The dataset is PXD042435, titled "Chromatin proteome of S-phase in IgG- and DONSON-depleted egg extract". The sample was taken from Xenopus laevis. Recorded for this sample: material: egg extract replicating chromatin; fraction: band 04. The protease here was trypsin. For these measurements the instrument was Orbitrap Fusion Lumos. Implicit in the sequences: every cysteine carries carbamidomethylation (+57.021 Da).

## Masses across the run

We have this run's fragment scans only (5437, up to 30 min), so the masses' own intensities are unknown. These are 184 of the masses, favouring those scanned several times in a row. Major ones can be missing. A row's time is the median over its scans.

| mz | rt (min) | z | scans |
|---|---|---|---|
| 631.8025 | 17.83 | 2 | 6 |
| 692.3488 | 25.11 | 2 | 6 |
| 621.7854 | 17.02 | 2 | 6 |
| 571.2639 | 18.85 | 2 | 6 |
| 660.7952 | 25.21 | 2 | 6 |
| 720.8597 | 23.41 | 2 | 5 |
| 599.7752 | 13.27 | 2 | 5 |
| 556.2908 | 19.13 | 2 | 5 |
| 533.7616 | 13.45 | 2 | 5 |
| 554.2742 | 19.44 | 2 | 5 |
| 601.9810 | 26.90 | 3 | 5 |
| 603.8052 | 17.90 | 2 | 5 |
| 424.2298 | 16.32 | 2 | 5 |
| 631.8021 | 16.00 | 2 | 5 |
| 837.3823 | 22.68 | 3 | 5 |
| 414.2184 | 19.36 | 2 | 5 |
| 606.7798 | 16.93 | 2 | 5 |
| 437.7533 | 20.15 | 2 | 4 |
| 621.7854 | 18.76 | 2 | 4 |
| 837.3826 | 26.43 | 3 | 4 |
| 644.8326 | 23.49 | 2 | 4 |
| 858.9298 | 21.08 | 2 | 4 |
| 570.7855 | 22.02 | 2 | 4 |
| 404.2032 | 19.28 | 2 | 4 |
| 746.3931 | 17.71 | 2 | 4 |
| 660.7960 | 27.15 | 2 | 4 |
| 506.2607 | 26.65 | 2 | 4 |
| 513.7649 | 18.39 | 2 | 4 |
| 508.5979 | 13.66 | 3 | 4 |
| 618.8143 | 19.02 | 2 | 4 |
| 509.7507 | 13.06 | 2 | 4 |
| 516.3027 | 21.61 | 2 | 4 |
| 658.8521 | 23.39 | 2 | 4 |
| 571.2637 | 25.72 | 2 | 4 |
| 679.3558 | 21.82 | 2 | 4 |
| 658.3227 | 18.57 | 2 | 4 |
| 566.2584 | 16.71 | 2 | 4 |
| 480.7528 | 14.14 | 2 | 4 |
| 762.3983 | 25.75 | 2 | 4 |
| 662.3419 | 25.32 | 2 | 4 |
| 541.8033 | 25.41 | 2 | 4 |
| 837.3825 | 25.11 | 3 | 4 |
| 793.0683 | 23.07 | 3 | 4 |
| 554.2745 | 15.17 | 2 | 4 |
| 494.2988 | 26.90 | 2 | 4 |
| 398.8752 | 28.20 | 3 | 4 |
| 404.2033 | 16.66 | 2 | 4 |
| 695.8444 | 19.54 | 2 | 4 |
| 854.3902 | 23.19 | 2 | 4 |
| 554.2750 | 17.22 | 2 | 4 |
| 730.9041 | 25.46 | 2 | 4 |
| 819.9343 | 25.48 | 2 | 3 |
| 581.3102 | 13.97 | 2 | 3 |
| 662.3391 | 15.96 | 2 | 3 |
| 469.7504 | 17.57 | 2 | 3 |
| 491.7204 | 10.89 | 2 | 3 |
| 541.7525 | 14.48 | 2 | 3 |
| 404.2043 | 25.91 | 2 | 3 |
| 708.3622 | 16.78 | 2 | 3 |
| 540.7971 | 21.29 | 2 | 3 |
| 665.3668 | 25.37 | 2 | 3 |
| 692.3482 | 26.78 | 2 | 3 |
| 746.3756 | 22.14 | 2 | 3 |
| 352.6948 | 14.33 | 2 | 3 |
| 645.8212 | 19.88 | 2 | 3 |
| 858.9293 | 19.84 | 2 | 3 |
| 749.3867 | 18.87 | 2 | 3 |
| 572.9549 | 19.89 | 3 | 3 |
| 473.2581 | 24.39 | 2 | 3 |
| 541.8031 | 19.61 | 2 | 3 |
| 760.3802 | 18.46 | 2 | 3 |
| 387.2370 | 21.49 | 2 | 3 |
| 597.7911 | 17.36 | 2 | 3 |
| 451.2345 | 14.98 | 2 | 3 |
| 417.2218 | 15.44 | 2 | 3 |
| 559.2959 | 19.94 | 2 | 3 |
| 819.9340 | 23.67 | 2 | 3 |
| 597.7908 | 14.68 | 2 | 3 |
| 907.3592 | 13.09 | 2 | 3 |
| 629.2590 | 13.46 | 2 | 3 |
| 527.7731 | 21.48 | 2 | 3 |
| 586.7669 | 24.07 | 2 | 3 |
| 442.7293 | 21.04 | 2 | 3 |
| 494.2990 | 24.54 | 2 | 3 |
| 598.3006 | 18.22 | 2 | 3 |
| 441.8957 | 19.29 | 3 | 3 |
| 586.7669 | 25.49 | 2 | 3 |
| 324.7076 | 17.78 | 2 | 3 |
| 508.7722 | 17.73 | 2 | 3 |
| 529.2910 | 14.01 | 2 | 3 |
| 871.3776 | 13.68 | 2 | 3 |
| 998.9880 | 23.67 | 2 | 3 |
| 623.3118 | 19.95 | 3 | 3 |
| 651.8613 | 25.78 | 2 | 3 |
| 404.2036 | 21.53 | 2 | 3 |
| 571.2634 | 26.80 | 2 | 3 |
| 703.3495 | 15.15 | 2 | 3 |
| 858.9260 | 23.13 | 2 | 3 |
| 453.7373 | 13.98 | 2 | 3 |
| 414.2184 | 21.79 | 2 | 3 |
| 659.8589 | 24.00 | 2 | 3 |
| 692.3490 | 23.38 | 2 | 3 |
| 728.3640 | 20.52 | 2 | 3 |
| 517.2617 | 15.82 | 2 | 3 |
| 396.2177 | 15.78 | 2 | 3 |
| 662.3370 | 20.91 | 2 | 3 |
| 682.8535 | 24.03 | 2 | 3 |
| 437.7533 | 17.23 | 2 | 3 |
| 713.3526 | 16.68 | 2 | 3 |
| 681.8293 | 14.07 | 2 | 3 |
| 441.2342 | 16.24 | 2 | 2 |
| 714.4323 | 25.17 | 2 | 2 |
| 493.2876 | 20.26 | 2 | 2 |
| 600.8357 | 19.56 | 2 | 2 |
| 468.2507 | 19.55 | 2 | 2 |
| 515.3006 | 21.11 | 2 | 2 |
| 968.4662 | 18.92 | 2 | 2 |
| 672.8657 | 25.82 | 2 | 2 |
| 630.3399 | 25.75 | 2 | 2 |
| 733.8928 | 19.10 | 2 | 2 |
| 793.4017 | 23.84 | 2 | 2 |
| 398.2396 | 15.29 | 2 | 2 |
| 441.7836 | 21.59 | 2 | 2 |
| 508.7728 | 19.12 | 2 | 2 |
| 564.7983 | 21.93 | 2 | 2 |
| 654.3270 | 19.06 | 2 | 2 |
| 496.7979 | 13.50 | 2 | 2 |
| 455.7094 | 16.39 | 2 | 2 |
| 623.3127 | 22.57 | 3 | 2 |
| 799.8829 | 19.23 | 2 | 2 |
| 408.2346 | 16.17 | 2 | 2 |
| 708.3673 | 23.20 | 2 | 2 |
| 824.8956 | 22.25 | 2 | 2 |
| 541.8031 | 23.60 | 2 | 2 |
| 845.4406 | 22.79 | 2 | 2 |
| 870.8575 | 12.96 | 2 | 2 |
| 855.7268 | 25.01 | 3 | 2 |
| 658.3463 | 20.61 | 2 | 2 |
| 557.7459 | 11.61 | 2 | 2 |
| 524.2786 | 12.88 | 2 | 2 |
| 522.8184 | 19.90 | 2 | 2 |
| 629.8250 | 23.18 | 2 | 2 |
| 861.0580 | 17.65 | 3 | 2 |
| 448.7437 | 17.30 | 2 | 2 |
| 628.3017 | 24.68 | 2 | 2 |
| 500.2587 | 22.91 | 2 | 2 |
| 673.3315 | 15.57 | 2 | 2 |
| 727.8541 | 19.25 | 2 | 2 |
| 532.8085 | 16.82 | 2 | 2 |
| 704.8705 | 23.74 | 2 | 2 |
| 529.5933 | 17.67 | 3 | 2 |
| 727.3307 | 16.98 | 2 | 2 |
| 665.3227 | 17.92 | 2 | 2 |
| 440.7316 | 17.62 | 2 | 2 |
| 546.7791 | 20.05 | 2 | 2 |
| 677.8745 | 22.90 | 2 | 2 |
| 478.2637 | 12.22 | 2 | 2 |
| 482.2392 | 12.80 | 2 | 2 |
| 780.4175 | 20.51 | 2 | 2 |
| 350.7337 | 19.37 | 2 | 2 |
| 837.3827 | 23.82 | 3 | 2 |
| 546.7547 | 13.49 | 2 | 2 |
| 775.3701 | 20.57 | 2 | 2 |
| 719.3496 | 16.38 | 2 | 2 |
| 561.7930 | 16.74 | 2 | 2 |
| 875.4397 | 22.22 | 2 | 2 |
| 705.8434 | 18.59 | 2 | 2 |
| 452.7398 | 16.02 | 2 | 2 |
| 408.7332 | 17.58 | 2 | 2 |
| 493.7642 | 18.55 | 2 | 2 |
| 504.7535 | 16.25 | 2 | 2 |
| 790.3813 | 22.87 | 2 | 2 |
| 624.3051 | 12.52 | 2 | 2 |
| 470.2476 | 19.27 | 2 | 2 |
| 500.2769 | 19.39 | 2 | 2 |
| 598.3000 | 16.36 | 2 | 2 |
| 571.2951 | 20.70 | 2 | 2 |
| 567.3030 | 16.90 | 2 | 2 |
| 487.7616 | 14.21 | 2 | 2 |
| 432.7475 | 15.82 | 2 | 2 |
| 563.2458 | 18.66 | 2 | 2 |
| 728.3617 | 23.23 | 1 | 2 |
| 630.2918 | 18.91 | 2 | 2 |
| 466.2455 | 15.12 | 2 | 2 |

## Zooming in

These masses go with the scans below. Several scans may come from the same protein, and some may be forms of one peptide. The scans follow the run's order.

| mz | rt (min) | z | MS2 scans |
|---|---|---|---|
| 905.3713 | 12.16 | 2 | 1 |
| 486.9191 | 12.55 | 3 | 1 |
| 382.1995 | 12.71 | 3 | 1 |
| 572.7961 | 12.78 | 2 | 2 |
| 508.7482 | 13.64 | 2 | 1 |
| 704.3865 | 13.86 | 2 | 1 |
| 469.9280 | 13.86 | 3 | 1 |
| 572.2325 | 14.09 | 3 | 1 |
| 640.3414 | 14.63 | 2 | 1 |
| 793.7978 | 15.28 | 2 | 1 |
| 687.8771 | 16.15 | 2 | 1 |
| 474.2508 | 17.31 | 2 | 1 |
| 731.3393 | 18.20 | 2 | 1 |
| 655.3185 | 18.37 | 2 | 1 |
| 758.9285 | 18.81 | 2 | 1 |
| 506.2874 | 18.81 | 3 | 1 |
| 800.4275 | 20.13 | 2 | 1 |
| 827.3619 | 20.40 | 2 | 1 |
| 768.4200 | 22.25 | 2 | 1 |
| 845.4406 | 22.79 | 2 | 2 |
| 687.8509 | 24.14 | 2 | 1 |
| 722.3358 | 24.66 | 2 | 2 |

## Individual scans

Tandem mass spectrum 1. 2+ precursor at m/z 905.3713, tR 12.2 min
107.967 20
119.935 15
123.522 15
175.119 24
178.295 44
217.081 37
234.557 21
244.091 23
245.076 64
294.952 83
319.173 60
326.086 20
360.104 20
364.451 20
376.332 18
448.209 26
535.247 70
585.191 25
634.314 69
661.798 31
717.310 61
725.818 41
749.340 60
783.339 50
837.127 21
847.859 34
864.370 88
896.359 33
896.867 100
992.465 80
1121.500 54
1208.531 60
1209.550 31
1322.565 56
Identified fragments:
- 175.119: y1
- 319.173: y3
- 448.209: y4
- 535.247: y5
- 634.314: y6
- 749.340: y7
- 864.370: y8
- 992.465: y9
- 1121.500: y10
- 1208.531: y11
- 1322.565: y12
- 661.798: y12 2+
- 725.818: y13 2+
- 783.339: y14 2+
- 847.859: y15 2+
- 245.076: b2
- 360.104: b3
- 717.310: y13-NH3 2+
- 217.081: a2
- 896.359: parent-H2O 2+
- 896.867: parent-NH3 2+
- 244.091: internal-DQ
Possible sequences:
* DEDQNSEKDDVSESGR - very strong
From: Bromodomain adjacent to zinc finger domain protein 1A (baz1a.L, A0A1L8FAQ0)

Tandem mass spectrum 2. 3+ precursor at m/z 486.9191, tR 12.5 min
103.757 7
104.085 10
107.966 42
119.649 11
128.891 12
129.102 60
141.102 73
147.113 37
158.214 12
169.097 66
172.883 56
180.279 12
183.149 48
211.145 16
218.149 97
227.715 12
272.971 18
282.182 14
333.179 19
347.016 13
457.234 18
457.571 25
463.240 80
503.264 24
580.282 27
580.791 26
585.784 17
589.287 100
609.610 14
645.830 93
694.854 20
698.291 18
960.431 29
Identified fragments:
- 147.113: y1
- 218.149: y2
- 333.179: y3
- 503.264: y9 2+
- 589.287: y11 2+
- 645.830: y12 2+
- 463.240: y13 3+
- 169.097: b2
- 282.182: b3
- 129.102: y1-H2O
- 580.282: y11-H2O 2+
- 141.102: a2
- 183.149: internal-PL-CO
- 211.145: internal-PL
Possible sequences:
* APLGDAEDTKKDAK - strong
From: Bromodomain adjacent to zinc finger domain protein 1A (baz1a.L, A0A1L8FAQ0)

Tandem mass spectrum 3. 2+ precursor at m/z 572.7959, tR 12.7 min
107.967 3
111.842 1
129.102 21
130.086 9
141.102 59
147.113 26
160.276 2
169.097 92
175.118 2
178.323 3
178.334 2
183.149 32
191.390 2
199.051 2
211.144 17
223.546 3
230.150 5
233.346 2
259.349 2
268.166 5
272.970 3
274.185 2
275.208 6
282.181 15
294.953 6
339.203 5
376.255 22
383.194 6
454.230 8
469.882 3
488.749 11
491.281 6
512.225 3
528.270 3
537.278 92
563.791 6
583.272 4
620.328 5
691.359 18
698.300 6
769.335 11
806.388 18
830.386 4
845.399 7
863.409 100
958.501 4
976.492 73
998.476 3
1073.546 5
Against scan 2, the neutral mass is about 314.16 Da lighter. Recurring here: that scan's b2, b3 and y1. Shifted by that mass, divided by the ion's charge: scan 2's y12 2+ to 488.749 (y9 2+ here).
Identified fragments:
- 147.113: y1
- 275.208: y2
- 376.255: y3
- 491.281: y4
- 620.328: y5
- 691.359: y6
- 806.388: y7
- 863.409: y8
- 976.492: y9
- 488.749: y9 2+
- 1073.546: y10
- 537.278: y10 2+
- 169.097: b2
- 282.181: b3
- 339.203: b4
- 454.230: b5
- 769.335: b8
- 998.476: b10
- 129.102: y1-H2O
- 130.086: y1-NH3
- 845.399: y8-H2O
- 528.270: y10-H2O 2+
- 141.102: a2
- 563.791: parent-H2O 2+
- 183.149: internal-PL-CO
- 211.144: internal-PL
- 230.150: internal-TK
- 268.166: internal-PLG
- 383.194: internal-PLGD
- 583.272: internal-PLGDAE
Possible sequences:
* APLGDAEDTKK - very strong
From: Bromodomain adjacent to zinc finger domain protein 1A (baz1a.L, A0A1L8FAQ0)

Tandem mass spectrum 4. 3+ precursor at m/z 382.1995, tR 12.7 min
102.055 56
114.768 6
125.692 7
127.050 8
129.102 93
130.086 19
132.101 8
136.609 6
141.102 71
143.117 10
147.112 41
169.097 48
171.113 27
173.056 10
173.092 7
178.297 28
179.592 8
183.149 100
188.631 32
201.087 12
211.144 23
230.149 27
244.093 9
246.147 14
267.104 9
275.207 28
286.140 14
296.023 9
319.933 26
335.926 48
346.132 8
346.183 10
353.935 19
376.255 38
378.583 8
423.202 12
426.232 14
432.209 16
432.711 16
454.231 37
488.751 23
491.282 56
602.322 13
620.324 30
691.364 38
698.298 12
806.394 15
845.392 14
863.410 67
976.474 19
The same neutral mass as scan 3, in a different charge state and at about the same time. Recurring here: that scan's y2, y3, y4, y5, y6, y7, y8 and y9 2+.
Identified fragments:
- 147.112: y1
- 275.207: y2
- 376.255: y3
- 188.631: y3 2+
- 491.282: y4
- 246.147: y4 2+
- 620.324: y5
- 691.364: y6
- 346.183: y6 2+
- 806.394: y7
- 863.410: y8
- 432.209: y8 2+
- 488.751: y9 2+
- 169.097: b2
- 454.231: b5
- 129.102: y1-H2O
- 130.086: y1-NH3
- 845.392: y8-H2O
- 423.202: y8-H2O 2+
- 141.102: a2
- 426.232: a5
- 143.117: internal-LG-CO
- 171.113: internal-LG
- 173.056: internal-GD
- 173.092: internal-AE-CO
- 183.149: internal-PL-CO
- 201.087: internal-AE
- 211.144: internal-PL
- 230.149: internal-TK
- 244.093: internal-GDA
- 286.140: internal-LGD
- 102.055: imm. E
- 432.711: y8 2+ iso1
Possible sequences:
* APLGDAEDTKK - very strong
From: Bromodomain adjacent to zinc finger domain protein 1A (baz1a.L, A0A1L8FAQ0)

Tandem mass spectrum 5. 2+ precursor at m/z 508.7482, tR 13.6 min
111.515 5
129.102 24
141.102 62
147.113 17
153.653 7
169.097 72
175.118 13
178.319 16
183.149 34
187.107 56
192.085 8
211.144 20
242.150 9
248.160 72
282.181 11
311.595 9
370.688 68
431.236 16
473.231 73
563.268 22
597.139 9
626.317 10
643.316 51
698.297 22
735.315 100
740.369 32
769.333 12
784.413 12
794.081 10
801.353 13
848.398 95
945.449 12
Compared with scan 4, the neutral mass is about 128.09 Da lighter. Recurring here: that scan's b2 and y1. Moved by the same mass: that scan's y3 to 248.160 (y2 here), y6 to 563.268 (y5 here), y8 to 735.315 (y7 here).
Identified fragments:
- 147.113: y1
- 248.160: y2
- 563.268: y5
- 735.315: y7
- 848.398: y8
- 945.449: y9
- 473.231: y9 2+
- 169.097: b2
- 282.181: b3
- 769.333: b8
- 129.102: y1-H2O
- 141.102: a2
- 183.149: internal-PL-CO
- 211.144: internal-PL
Possible sequences:
* APLGDAEDTK - very strong
From: Bromodomain adjacent to zinc finger domain protein 1A (baz1a.L, A0A1L8FAQ0)

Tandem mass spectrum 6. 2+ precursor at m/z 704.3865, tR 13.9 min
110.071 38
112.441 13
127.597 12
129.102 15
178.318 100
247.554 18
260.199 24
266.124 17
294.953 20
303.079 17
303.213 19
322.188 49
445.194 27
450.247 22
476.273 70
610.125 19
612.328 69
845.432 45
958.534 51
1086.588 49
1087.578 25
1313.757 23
Identified fragments:
- 303.213: y2
- 958.534: y8
- 1086.588: y9
- 612.328: y10 2+
- 322.188: b3
- 450.247: b4
- 129.102: y1-H2O
- 266.124: internal-HQ
- 110.071: imm. H
Possible sequences:
* ALHQIEQGVERK - strong
From: Bromodomain adjacent to zinc finger domain protein 1A (baz1a.L, A0A1L8FAQ0)

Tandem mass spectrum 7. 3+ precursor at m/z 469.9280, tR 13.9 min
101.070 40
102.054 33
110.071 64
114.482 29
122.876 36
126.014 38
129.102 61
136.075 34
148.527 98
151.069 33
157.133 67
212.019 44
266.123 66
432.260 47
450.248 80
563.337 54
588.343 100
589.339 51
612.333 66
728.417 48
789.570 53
Identified fragments:
- 432.260: y3
- 588.343: y5
- 612.333: y10 2+
- 450.248: b4
- 563.337: b5
- 129.102: y1-H2O
- 157.133: a2
- 101.070: imm. Q
- 102.054: imm. E
- 110.071: imm. H
Possible sequences:
* ALHQIEQGVERK - strong
From: Bromodomain adjacent to zinc finger domain protein 1A (baz1a.L, A0A1L8FAQ0)

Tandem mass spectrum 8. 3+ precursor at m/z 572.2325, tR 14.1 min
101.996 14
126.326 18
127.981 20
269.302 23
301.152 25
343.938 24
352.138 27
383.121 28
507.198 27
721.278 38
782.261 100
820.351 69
Identified fragments:
- 507.198: y4
- 782.261: y6
- 301.152: b3
- 721.278: b7
- 820.351: b8
- 383.121: y6-NH3 2+
- 352.138: b7-H2O 2+
Possible sequences:
* KGDGESM[+15.9949]VLCDGCDR - strong
From: Bromodomain adjacent to zinc finger domain protein 1A (baz1a.L, A0A1L8FAQ0)

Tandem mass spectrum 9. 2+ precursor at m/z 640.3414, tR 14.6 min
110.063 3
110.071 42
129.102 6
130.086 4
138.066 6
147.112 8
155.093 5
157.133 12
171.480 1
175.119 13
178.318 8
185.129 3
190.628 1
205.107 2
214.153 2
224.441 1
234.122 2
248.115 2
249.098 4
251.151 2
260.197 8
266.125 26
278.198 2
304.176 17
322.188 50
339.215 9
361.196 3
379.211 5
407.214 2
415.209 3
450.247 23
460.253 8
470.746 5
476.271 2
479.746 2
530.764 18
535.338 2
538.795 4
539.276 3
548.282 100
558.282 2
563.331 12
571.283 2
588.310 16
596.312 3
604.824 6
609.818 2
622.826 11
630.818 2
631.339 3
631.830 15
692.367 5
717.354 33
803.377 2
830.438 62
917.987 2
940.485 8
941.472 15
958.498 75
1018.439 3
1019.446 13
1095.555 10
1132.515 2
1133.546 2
Against scan 6, this peptide measures about 128.09 Da lighter. Shared peaks include scan 6's b3 and b4. Moved by the same mass, divided by the ion's charge: that scan's y2 to 175.119 (y1 here), y8 to 830.438 (y7 here), y9 to 958.498 (y8 here), y10 2+ to 548.282 (y9 2+ here).
Identified fragments:
- 175.119: y1
- 460.253: y4
- 588.310: y5
- 717.354: y6
- 830.438: y7
- 958.498: y8
- 1095.555: y9
- 548.282: y9 2+
- 604.824: y10 2+
- 185.129: b2
- 322.188: b3
- 450.247: b4
- 563.331: b5
- 571.283: y5-NH3
- 407.214: y7-NH3 2+
- 940.485: y8-H2O
- 941.472: y8-NH3
- 470.746: y8-H2O 2+
- 539.276: y9-H2O 2+
- 596.312: y10-NH3 2+
- 304.176: b3-H2O
- 157.133: a2
- 535.338: a5
- 631.339: parent-H2O 2+
- 631.830: parent-NH3 2+
- 251.151: internal-LH
- 266.125: internal-HQ
- 379.211: internal-LHQ
- 110.071: imm. H
Possible sequences:
* ALHQIEQGVER - very strong
From: Bromodomain adjacent to zinc finger domain protein 1A (baz1a.L, A0A1L8FAQ0)

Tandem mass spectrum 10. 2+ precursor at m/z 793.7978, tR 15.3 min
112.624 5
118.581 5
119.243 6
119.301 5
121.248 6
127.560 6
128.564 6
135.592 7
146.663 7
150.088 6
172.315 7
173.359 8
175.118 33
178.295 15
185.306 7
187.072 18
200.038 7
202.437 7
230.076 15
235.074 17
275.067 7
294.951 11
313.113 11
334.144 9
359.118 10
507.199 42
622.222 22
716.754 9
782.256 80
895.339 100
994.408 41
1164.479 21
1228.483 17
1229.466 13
Identified fragments:
- 175.118: y1
- 507.199: y4
- 622.222: y5
- 782.256: y6
- 895.339: y7
- 994.408: y8
- 1228.483: y10
- 230.076: b3
- 359.118: b4
- 1164.479: y10-CH4SO
- 187.072: internal-GE
- 235.074: internal-SM[+15.9949]
- 334.144: internal-SM[+15.9949]V
Possible sequences:
* GDGESM[+15.9949]VLCDGCDR - very strong
From: Bromodomain adjacent to zinc finger domain protein 1A (baz1a.L, A0A1L8FAQ0)

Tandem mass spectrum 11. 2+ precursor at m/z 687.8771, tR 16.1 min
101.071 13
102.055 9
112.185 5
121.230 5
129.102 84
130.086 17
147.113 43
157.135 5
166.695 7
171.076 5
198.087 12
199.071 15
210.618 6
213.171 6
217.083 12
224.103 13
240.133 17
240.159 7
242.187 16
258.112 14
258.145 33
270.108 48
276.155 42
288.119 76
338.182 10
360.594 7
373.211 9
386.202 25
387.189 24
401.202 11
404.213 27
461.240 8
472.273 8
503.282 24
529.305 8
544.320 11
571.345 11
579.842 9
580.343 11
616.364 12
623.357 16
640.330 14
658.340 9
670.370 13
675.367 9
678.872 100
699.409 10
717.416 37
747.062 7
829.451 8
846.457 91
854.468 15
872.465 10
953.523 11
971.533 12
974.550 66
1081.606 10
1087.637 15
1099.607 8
Identified fragments:
- 147.113: y1
- 276.155: y2
- 404.213: y3
- 503.282: y4
- 616.364: y5
- 717.416: y6
- 846.457: y7
- 974.550: y8
- 1087.637: y9
- 544.320: y9 2+
- 579.842: y10 2+
- 623.357: y11 2+
- 217.083: b2
- 288.119: b3
- 401.202: b4
- 529.305: b5
- 658.340: b6
- 872.465: b8
- 971.533: b9
- 1099.607: b10
- 129.102: y1-H2O
- 130.086: y1-NH3
- 258.145: y2-H2O
- 386.202: y3-H2O
- 387.189: y3-NH3
- 699.409: y6-H2O
- 199.071: b2-H2O
- 270.108: b3-H2O
- 640.330: b6-H2O
- 854.468: b8-H2O
- 953.523: b9-H2O
- 102.055: a1
- 678.872: parent-H2O 2+
- 242.187: internal-LK
- 472.273: internal-LKET
- 101.071: imm. Q
- 580.343: y10 2+ iso1
Possible sequences:
* ESALKETLVQEK - very strong
From: Bromodomain adjacent to zinc finger domain protein 1A (baz1a.L, A0A1L8FAQ0)

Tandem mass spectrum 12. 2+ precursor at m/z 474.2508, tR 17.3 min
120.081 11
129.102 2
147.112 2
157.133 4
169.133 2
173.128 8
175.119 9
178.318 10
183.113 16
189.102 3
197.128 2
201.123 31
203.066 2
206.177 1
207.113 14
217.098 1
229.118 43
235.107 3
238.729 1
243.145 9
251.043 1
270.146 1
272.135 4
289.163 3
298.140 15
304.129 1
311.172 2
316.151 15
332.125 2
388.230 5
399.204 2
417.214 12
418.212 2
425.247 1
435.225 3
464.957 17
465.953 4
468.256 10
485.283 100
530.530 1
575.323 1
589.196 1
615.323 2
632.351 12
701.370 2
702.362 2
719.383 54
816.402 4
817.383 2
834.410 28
Identified fragments:
- 175.119: y1
- 289.163: y2
- 388.230: y3
- 485.283: y4
- 243.145: y4 2+
- 632.351: y5
- 719.383: y6
- 834.410: y7
- 229.118: b2
- 316.151: b3
- 272.135: y2-NH3
- 468.256: y4-NH3
- 615.323: y5-NH3
- 701.370: y6-H2O
- 702.362: y6-NH3
- 816.402: y7-H2O
- 817.383: y7-NH3
- 298.140: b3-H2O
- 201.123: a2
- 169.133: internal-PV-CO
- 197.128: internal-PV
- 203.066: internal-DS
- 207.113: internal-SF-CO
- 217.098: internal-SF-H2O
- 235.107: internal-SF
- 311.172: internal-PVN
- 120.081: imm. F
Possible sequences:
* LDSFPVNR - very strong
From: Bromodomain adjacent to zinc finger domain protein 1A (baz1a.L, A0A1L8FAQ0)

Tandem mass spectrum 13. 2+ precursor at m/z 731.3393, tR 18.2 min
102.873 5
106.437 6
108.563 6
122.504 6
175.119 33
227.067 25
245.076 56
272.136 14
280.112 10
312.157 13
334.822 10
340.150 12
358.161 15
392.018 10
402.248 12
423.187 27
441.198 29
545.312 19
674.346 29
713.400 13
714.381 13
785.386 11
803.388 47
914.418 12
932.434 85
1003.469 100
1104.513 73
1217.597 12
Identified fragments:
- 175.119: y1
- 674.346: y5
- 803.388: y6
- 932.434: y7
- 1003.469: y8
- 1104.513: y9
- 1217.597: y10
- 245.076: b2
- 358.161: b3
- 914.418: y7-H2O
- 227.067: b2-H2O
- 340.150: b3-H2O
- 441.198: b4-H2O
Possible sequences:
* EDLTAEEEEQLR - very strong
From: Bromodomain adjacent to zinc finger domain protein 1A (baz1a.L, A0A1L8FAQ0)

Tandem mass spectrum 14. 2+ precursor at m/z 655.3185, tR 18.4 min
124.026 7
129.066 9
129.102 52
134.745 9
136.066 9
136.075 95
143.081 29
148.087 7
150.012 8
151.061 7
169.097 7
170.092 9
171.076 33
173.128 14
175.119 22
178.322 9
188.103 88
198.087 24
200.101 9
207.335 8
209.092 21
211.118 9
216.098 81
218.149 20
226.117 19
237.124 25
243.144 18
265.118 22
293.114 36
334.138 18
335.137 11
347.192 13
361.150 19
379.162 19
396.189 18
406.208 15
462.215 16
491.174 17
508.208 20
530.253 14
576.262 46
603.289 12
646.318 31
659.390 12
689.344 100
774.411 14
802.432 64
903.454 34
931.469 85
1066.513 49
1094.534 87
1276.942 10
Identified fragments:
- 218.149: y2
- 347.192: y3
- 462.215: y4
- 576.262: y5
- 689.344: y6
- 802.432: y7
- 931.469: y8
- 1094.534: y9
- 216.098: b2
- 379.162: b3
- 508.208: b4
- 129.102: y1-H2O
- 198.087: b2-H2O
- 361.150: b3-H2O
- 491.174: b4-NH3
- 188.103: a2
- 646.318: parent-H2O 2+
- 237.124: internal-TY-CO
- 265.118: internal-TY
- 293.114: internal-YE
- 136.075: imm. Y
Possible sequences:
* NTYEILNDEAK - very strong
From: Bromodomain adjacent to zinc finger domain protein 1A (baz1a.L, A0A1L8FAQ0)

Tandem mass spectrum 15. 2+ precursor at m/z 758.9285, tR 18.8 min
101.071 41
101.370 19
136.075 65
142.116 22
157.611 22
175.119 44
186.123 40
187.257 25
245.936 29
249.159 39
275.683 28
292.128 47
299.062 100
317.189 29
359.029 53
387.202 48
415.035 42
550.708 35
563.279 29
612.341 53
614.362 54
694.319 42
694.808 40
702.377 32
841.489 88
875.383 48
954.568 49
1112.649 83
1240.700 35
Identified fragments:
- 175.119: y1
- 387.202: y3
- 614.362: y5
- 841.489: y8
- 954.568: y9
- 1112.649: y11
- 1240.700: y12
- 702.377: y13 2+
- 563.279: b5
- 612.341: y12-NH3 2+
- 249.159: a2
- 292.128: internal-YQ
- 101.071: imm. Q
- 136.075: imm. Y
Possible sequences:
* IYQGTLGAVKVPDR - very strong
From: Bromodomain adjacent to zinc finger domain protein 1A (baz1a.L, A0A1L8FAQ0)

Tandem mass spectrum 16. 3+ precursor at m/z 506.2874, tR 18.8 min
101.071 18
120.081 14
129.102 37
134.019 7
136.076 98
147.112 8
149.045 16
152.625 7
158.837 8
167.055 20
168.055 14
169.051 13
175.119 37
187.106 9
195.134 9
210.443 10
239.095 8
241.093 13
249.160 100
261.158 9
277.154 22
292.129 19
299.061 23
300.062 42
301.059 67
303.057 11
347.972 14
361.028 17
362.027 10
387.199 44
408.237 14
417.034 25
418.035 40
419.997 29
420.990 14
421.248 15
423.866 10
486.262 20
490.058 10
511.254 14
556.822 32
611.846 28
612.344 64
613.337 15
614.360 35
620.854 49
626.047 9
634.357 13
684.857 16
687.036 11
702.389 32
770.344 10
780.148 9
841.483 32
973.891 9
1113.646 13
The same neutral mass as scan 15, at another charge and at about the same time. Recurring here: scan 15's y1, y3, y5, y8 and y13 2+.
Identified fragments:
- 175.119: y1
- 387.199: y3
- 486.262: y4
- 614.360: y5
- 841.483: y8
- 421.248: y8 2+
- 556.822: y11 2+
- 620.854: y12 2+
- 702.389: y13 2+
- 277.154: b2
- 611.846: y12-H2O 2+
- 612.344: y12-NH3 2+
- 1113.646: b11-NH3
- 249.160: a2
- 292.129: internal-YQ
- 101.071: imm. Q
- 136.076: imm. Y
Possible sequences:
* IYQGTLGAVKVPDR - very strong
From: Bromodomain adjacent to zinc finger domain protein 1A (baz1a.L, A0A1L8FAQ0)

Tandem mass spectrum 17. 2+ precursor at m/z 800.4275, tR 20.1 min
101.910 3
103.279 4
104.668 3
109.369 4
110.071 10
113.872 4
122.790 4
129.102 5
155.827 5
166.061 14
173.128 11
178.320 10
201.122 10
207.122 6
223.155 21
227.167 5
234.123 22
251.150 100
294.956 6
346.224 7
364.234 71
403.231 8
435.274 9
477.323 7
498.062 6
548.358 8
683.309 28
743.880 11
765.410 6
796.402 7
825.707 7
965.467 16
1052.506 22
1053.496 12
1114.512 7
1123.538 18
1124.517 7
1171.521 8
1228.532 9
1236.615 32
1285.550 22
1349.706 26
Identified fragments:
- 403.231: y4
- 965.467: y10
- 1052.506: y11
- 1123.538: y12
- 1236.615: y13
- 1349.706: y14
- 743.880: y15 2+
- 251.150: b2
- 364.234: b3
- 477.323: b4
- 548.358: b5
- 129.102: y1-H2O
- 201.122: y2-NH3
- 346.224: b3-H2O
- 223.155: a2
- 435.274: internal-HILA
- 110.071: imm. H
Possible sequences:
* LHILASGADATFANAK - strong
From: Bromodomain adjacent to zinc finger domain protein 1A (baz1a.L, A0A1L8FAQ0)

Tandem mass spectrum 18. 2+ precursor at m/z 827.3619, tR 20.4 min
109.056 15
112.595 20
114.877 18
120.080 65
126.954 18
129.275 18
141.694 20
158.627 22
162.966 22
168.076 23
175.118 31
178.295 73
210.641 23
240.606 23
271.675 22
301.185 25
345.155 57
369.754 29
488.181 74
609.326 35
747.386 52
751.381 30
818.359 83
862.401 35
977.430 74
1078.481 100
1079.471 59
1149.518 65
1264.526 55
Identified fragments:
- 175.118: y1
- 747.386: y6
- 862.401: y7
- 977.430: y8
- 1078.481: y9
- 1149.518: y10
- 1264.526: y11
- 168.076: b2-H2O
- 488.181: b5-NH3
- 818.359: parent-H2O 2+
- 120.080: imm. F
Possible sequences:
* QGGFDATDDACVELR - very strong
From: Bromodomain adjacent to zinc finger domain protein 1A (baz1a.L, A0A1L8FAQ0)

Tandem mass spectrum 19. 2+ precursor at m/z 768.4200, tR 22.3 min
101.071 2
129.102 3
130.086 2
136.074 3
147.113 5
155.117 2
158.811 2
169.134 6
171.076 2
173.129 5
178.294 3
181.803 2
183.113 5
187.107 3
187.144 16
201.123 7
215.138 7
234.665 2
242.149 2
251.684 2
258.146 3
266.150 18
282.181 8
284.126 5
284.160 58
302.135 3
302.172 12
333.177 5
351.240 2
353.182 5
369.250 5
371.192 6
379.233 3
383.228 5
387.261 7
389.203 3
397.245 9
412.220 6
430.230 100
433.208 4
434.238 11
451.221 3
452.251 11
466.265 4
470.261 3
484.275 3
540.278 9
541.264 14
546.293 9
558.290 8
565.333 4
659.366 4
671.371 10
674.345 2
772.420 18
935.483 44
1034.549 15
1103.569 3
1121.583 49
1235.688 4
Identified fragments:
- 147.113: y1
- 333.177: y3
- 430.230: y4
- 558.290: y5
- 671.371: y6
- 772.420: y7
- 935.483: y8
- 1034.549: y9
- 1121.583: y10
- 201.123: b2
- 302.172: b3
- 129.102: y1-H2O
- 130.086: y1-NH3
- 258.146: y2-H2O
- 412.220: y4-H2O
- 540.278: y5-H2O
- 541.264: y5-NH3
- 1103.569: y10-H2O
- 183.113: b2-H2O
- 284.160: b3-H2O
- 397.245: b4-H2O
- 484.275: b5-H2O
- 173.129: a2
- 187.107: internal-SV
- 187.144: internal-TI-CO
- 215.138: internal-TI
- 242.149: internal-LQ
- 284.126: internal-PGE
- 389.203: internal-STIS
- 451.221: internal-SVYT
- 101.071: imm. Q
- 136.074: imm. Y
Possible sequences:
* LSTISVYTLQPGEK - very strong
From: Bromodomain adjacent to zinc finger domain protein 1A (baz1a.L, A0A1L8FAQ0)

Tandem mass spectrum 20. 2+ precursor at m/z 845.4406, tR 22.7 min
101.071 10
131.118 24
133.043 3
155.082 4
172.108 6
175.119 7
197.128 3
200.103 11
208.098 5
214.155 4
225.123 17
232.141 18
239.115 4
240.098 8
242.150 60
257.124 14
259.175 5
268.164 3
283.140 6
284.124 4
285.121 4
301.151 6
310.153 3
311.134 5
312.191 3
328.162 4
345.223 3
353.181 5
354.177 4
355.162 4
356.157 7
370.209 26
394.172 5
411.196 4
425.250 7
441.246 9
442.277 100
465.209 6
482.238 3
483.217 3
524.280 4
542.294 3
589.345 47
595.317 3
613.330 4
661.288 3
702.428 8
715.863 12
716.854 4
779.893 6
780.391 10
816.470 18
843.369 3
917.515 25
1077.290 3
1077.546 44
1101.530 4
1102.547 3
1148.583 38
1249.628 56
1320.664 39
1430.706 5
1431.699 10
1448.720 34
Identified fragments:
- 175.119: y1
- 232.141: y2
- 345.223: y3
- 442.277: y4
- 589.345: y5
- 702.428: y6
- 816.470: y7
- 917.515: y8
- 1077.546: y9
- 1148.583: y10
- 1249.628: y11
- 1320.664: y12
- 1448.720: y13
- 242.150: b2
- 370.209: b3
- 441.246: b4
- 542.294: b5
- 613.330: b6
- 1101.530: b10
- 425.250: y4-NH3
- 1430.706: y13-H2O
- 1431.699: y13-NH3
- 715.863: y13-H2O 2+
- 779.893: y14-H2O 2+
- 780.391: y14-NH3 2+
- 225.123: b2-NH3
- 353.181: b3-NH3
- 524.280: b5-H2O
- 595.317: b6-H2O
- 214.155: a2
- 172.108: internal-QA-CO
- 200.103: internal-QA
- 257.124: internal-QQ
- 268.164: internal-PLG
- 283.140: internal-QAT-H2O
- 301.151: internal-QAT
- 328.162: internal-QQA
- 101.071: imm. Q
- 133.043: imm. C(cam)
Possible sequences:
* IQQATACTNIFPLGR - very strong
From: Bromodomain adjacent to zinc finger domain protein 1A (baz1a.L, A0A1L8FAQ0)

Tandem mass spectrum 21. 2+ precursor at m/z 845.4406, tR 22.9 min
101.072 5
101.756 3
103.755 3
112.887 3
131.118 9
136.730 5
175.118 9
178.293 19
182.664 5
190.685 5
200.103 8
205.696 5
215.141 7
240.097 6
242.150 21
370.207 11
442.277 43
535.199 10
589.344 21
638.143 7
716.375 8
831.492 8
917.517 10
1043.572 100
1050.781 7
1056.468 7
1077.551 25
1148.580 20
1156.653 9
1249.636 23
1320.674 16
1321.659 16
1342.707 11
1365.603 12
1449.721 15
Same precursor as scan 20 and at about the same time. Recurring here: that scan's y1, y4, y5, y8, y9, y10, y11 and y12.
Identified fragments:
- 175.118: y1
- 442.277: y4
- 589.344: y5
- 917.517: y8
- 1077.551: y9
- 1148.580: y10
- 1249.636: y11
- 1320.674: y12
- 242.150: b2
- 370.207: b3
- 200.103: internal-QA
- 101.072: imm. Q
Possible sequences:
* IQQATACTNIFPLGR - very strong
From: Bromodomain adjacent to zinc finger domain protein 1A (baz1a.L, A0A1L8FAQ0)

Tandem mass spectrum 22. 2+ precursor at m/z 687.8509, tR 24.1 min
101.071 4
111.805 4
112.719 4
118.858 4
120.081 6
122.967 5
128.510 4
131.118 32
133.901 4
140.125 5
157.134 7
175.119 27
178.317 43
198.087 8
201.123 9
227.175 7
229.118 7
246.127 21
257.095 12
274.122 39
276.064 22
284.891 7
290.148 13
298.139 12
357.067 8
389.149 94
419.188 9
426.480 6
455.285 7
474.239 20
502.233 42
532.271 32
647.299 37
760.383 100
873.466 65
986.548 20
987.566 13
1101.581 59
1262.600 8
Identified fragments:
- 175.119: y1
- 290.148: y2
- 419.188: y3
- 532.271: y4
- 647.299: y5
- 760.383: y6
- 873.466: y7
- 986.548: y8
- 1101.581: y9
- 274.122: b2
- 389.149: b3
- 502.233: b4
- 246.127: a2
- 474.239: a4
- 201.123: internal-DL-CO
- 227.175: internal-LI
- 229.118: internal-DL
- 276.064: internal-CD
- 455.285: internal-DLIL
Possible sequences:
* LCDLILDIEDR - very strong
From: Bromodomain adjacent to zinc finger domain protein 1A (baz1a.L, A0A1L8FAQ0)

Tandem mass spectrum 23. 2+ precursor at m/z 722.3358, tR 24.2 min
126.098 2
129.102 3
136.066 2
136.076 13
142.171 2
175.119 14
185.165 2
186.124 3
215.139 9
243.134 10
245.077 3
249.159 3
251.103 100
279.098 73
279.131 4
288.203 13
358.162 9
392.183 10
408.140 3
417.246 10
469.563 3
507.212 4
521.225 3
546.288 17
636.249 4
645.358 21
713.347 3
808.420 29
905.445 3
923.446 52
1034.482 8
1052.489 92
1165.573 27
Identified fragments:
- 175.119: y1
- 288.203: y2
- 417.246: y3
- 546.288: y4
- 645.358: y5
- 808.420: y6
- 923.446: y7
- 1052.489: y8
- 1165.573: y9
- 279.098: b2
- 392.183: b3
- 521.225: b4
- 636.249: b5
- 1034.482: y8-H2O
- 251.103: a2
- 215.139: internal-IE-CO
- 243.134: internal-IE
- 245.077: internal-ED
- 358.162: internal-IED
- 408.140: internal-EDY
- 507.212: internal-EDYV
- 136.076: imm. Y
Possible sequences:
* DYIEDYVEELR - very strong
From: Bromodomain adjacent to zinc finger domain protein 1A (baz1a.L, A0A1L8FAQ0)

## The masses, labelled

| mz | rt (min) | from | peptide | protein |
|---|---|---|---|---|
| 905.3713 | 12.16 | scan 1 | DEDQNSEKDDVSESGR | baz1a.L |
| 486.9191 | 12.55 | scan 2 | APLGDAEDTKKDAK | baz1a.L |
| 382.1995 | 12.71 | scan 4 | APLGDAEDTKK | baz1a.L |
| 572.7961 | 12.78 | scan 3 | APLGDAEDTKK | baz1a.L |
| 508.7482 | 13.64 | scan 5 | APLGDAEDTK | baz1a.L |
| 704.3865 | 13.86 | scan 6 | ALHQIEQGVERK | baz1a.L |
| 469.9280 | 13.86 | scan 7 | ALHQIEQGVERK | baz1a.L |
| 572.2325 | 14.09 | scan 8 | KGDGESM[+15.9949]VLCDGCDR | baz1a.L |
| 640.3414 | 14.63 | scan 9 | ALHQIEQGVER | baz1a.L |
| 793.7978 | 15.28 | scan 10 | GDGESM[+15.9949]VLCDGCDR | baz1a.L |
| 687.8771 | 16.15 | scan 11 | ESALKETLVQEK | baz1a.L |
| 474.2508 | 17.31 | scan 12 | LDSFPVNR | baz1a.L |
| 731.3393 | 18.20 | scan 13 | EDLTAEEEEQLR | baz1a.L |
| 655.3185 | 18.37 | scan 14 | NTYEILNDEAK | baz1a.L |
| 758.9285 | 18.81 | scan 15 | IYQGTLGAVKVPDR | baz1a.L |
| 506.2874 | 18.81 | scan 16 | IYQGTLGAVKVPDR | baz1a.L |
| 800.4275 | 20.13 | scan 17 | LHILASGADATFANAK | baz1a.L |
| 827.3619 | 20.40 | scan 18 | QGGFDATDDACVELR | baz1a.L |
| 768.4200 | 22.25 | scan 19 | LSTISVYTLQPGEK | baz1a.L |
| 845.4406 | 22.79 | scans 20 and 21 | IQQATACTNIFPLGR | baz1a.L |
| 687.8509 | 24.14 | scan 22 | LCDLILDIEDR | baz1a.L |
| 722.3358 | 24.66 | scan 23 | DYIEDYVEELR | baz1a.L |

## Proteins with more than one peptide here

- Scans 1, 2, 3, 4, 5, 6, 7, 8, 9, 10, 11, 12, 13, 14, 15, 16, 17, 18, 19, 20, 21, 22 and 23: 19 peptides of Bromodomain adjacent to zinc finger domain protein 1A (baz1a.L, A0A1L8FAQ0). These scans cover residues 550-565, 571-585, 595-608, 627-637, 759-770, 784-798, 897-908, 915-922, 961-985, 995-1005, 1063-1074, 1078-1091, 1104-1119 and 1169-1183 of its 1567 residues.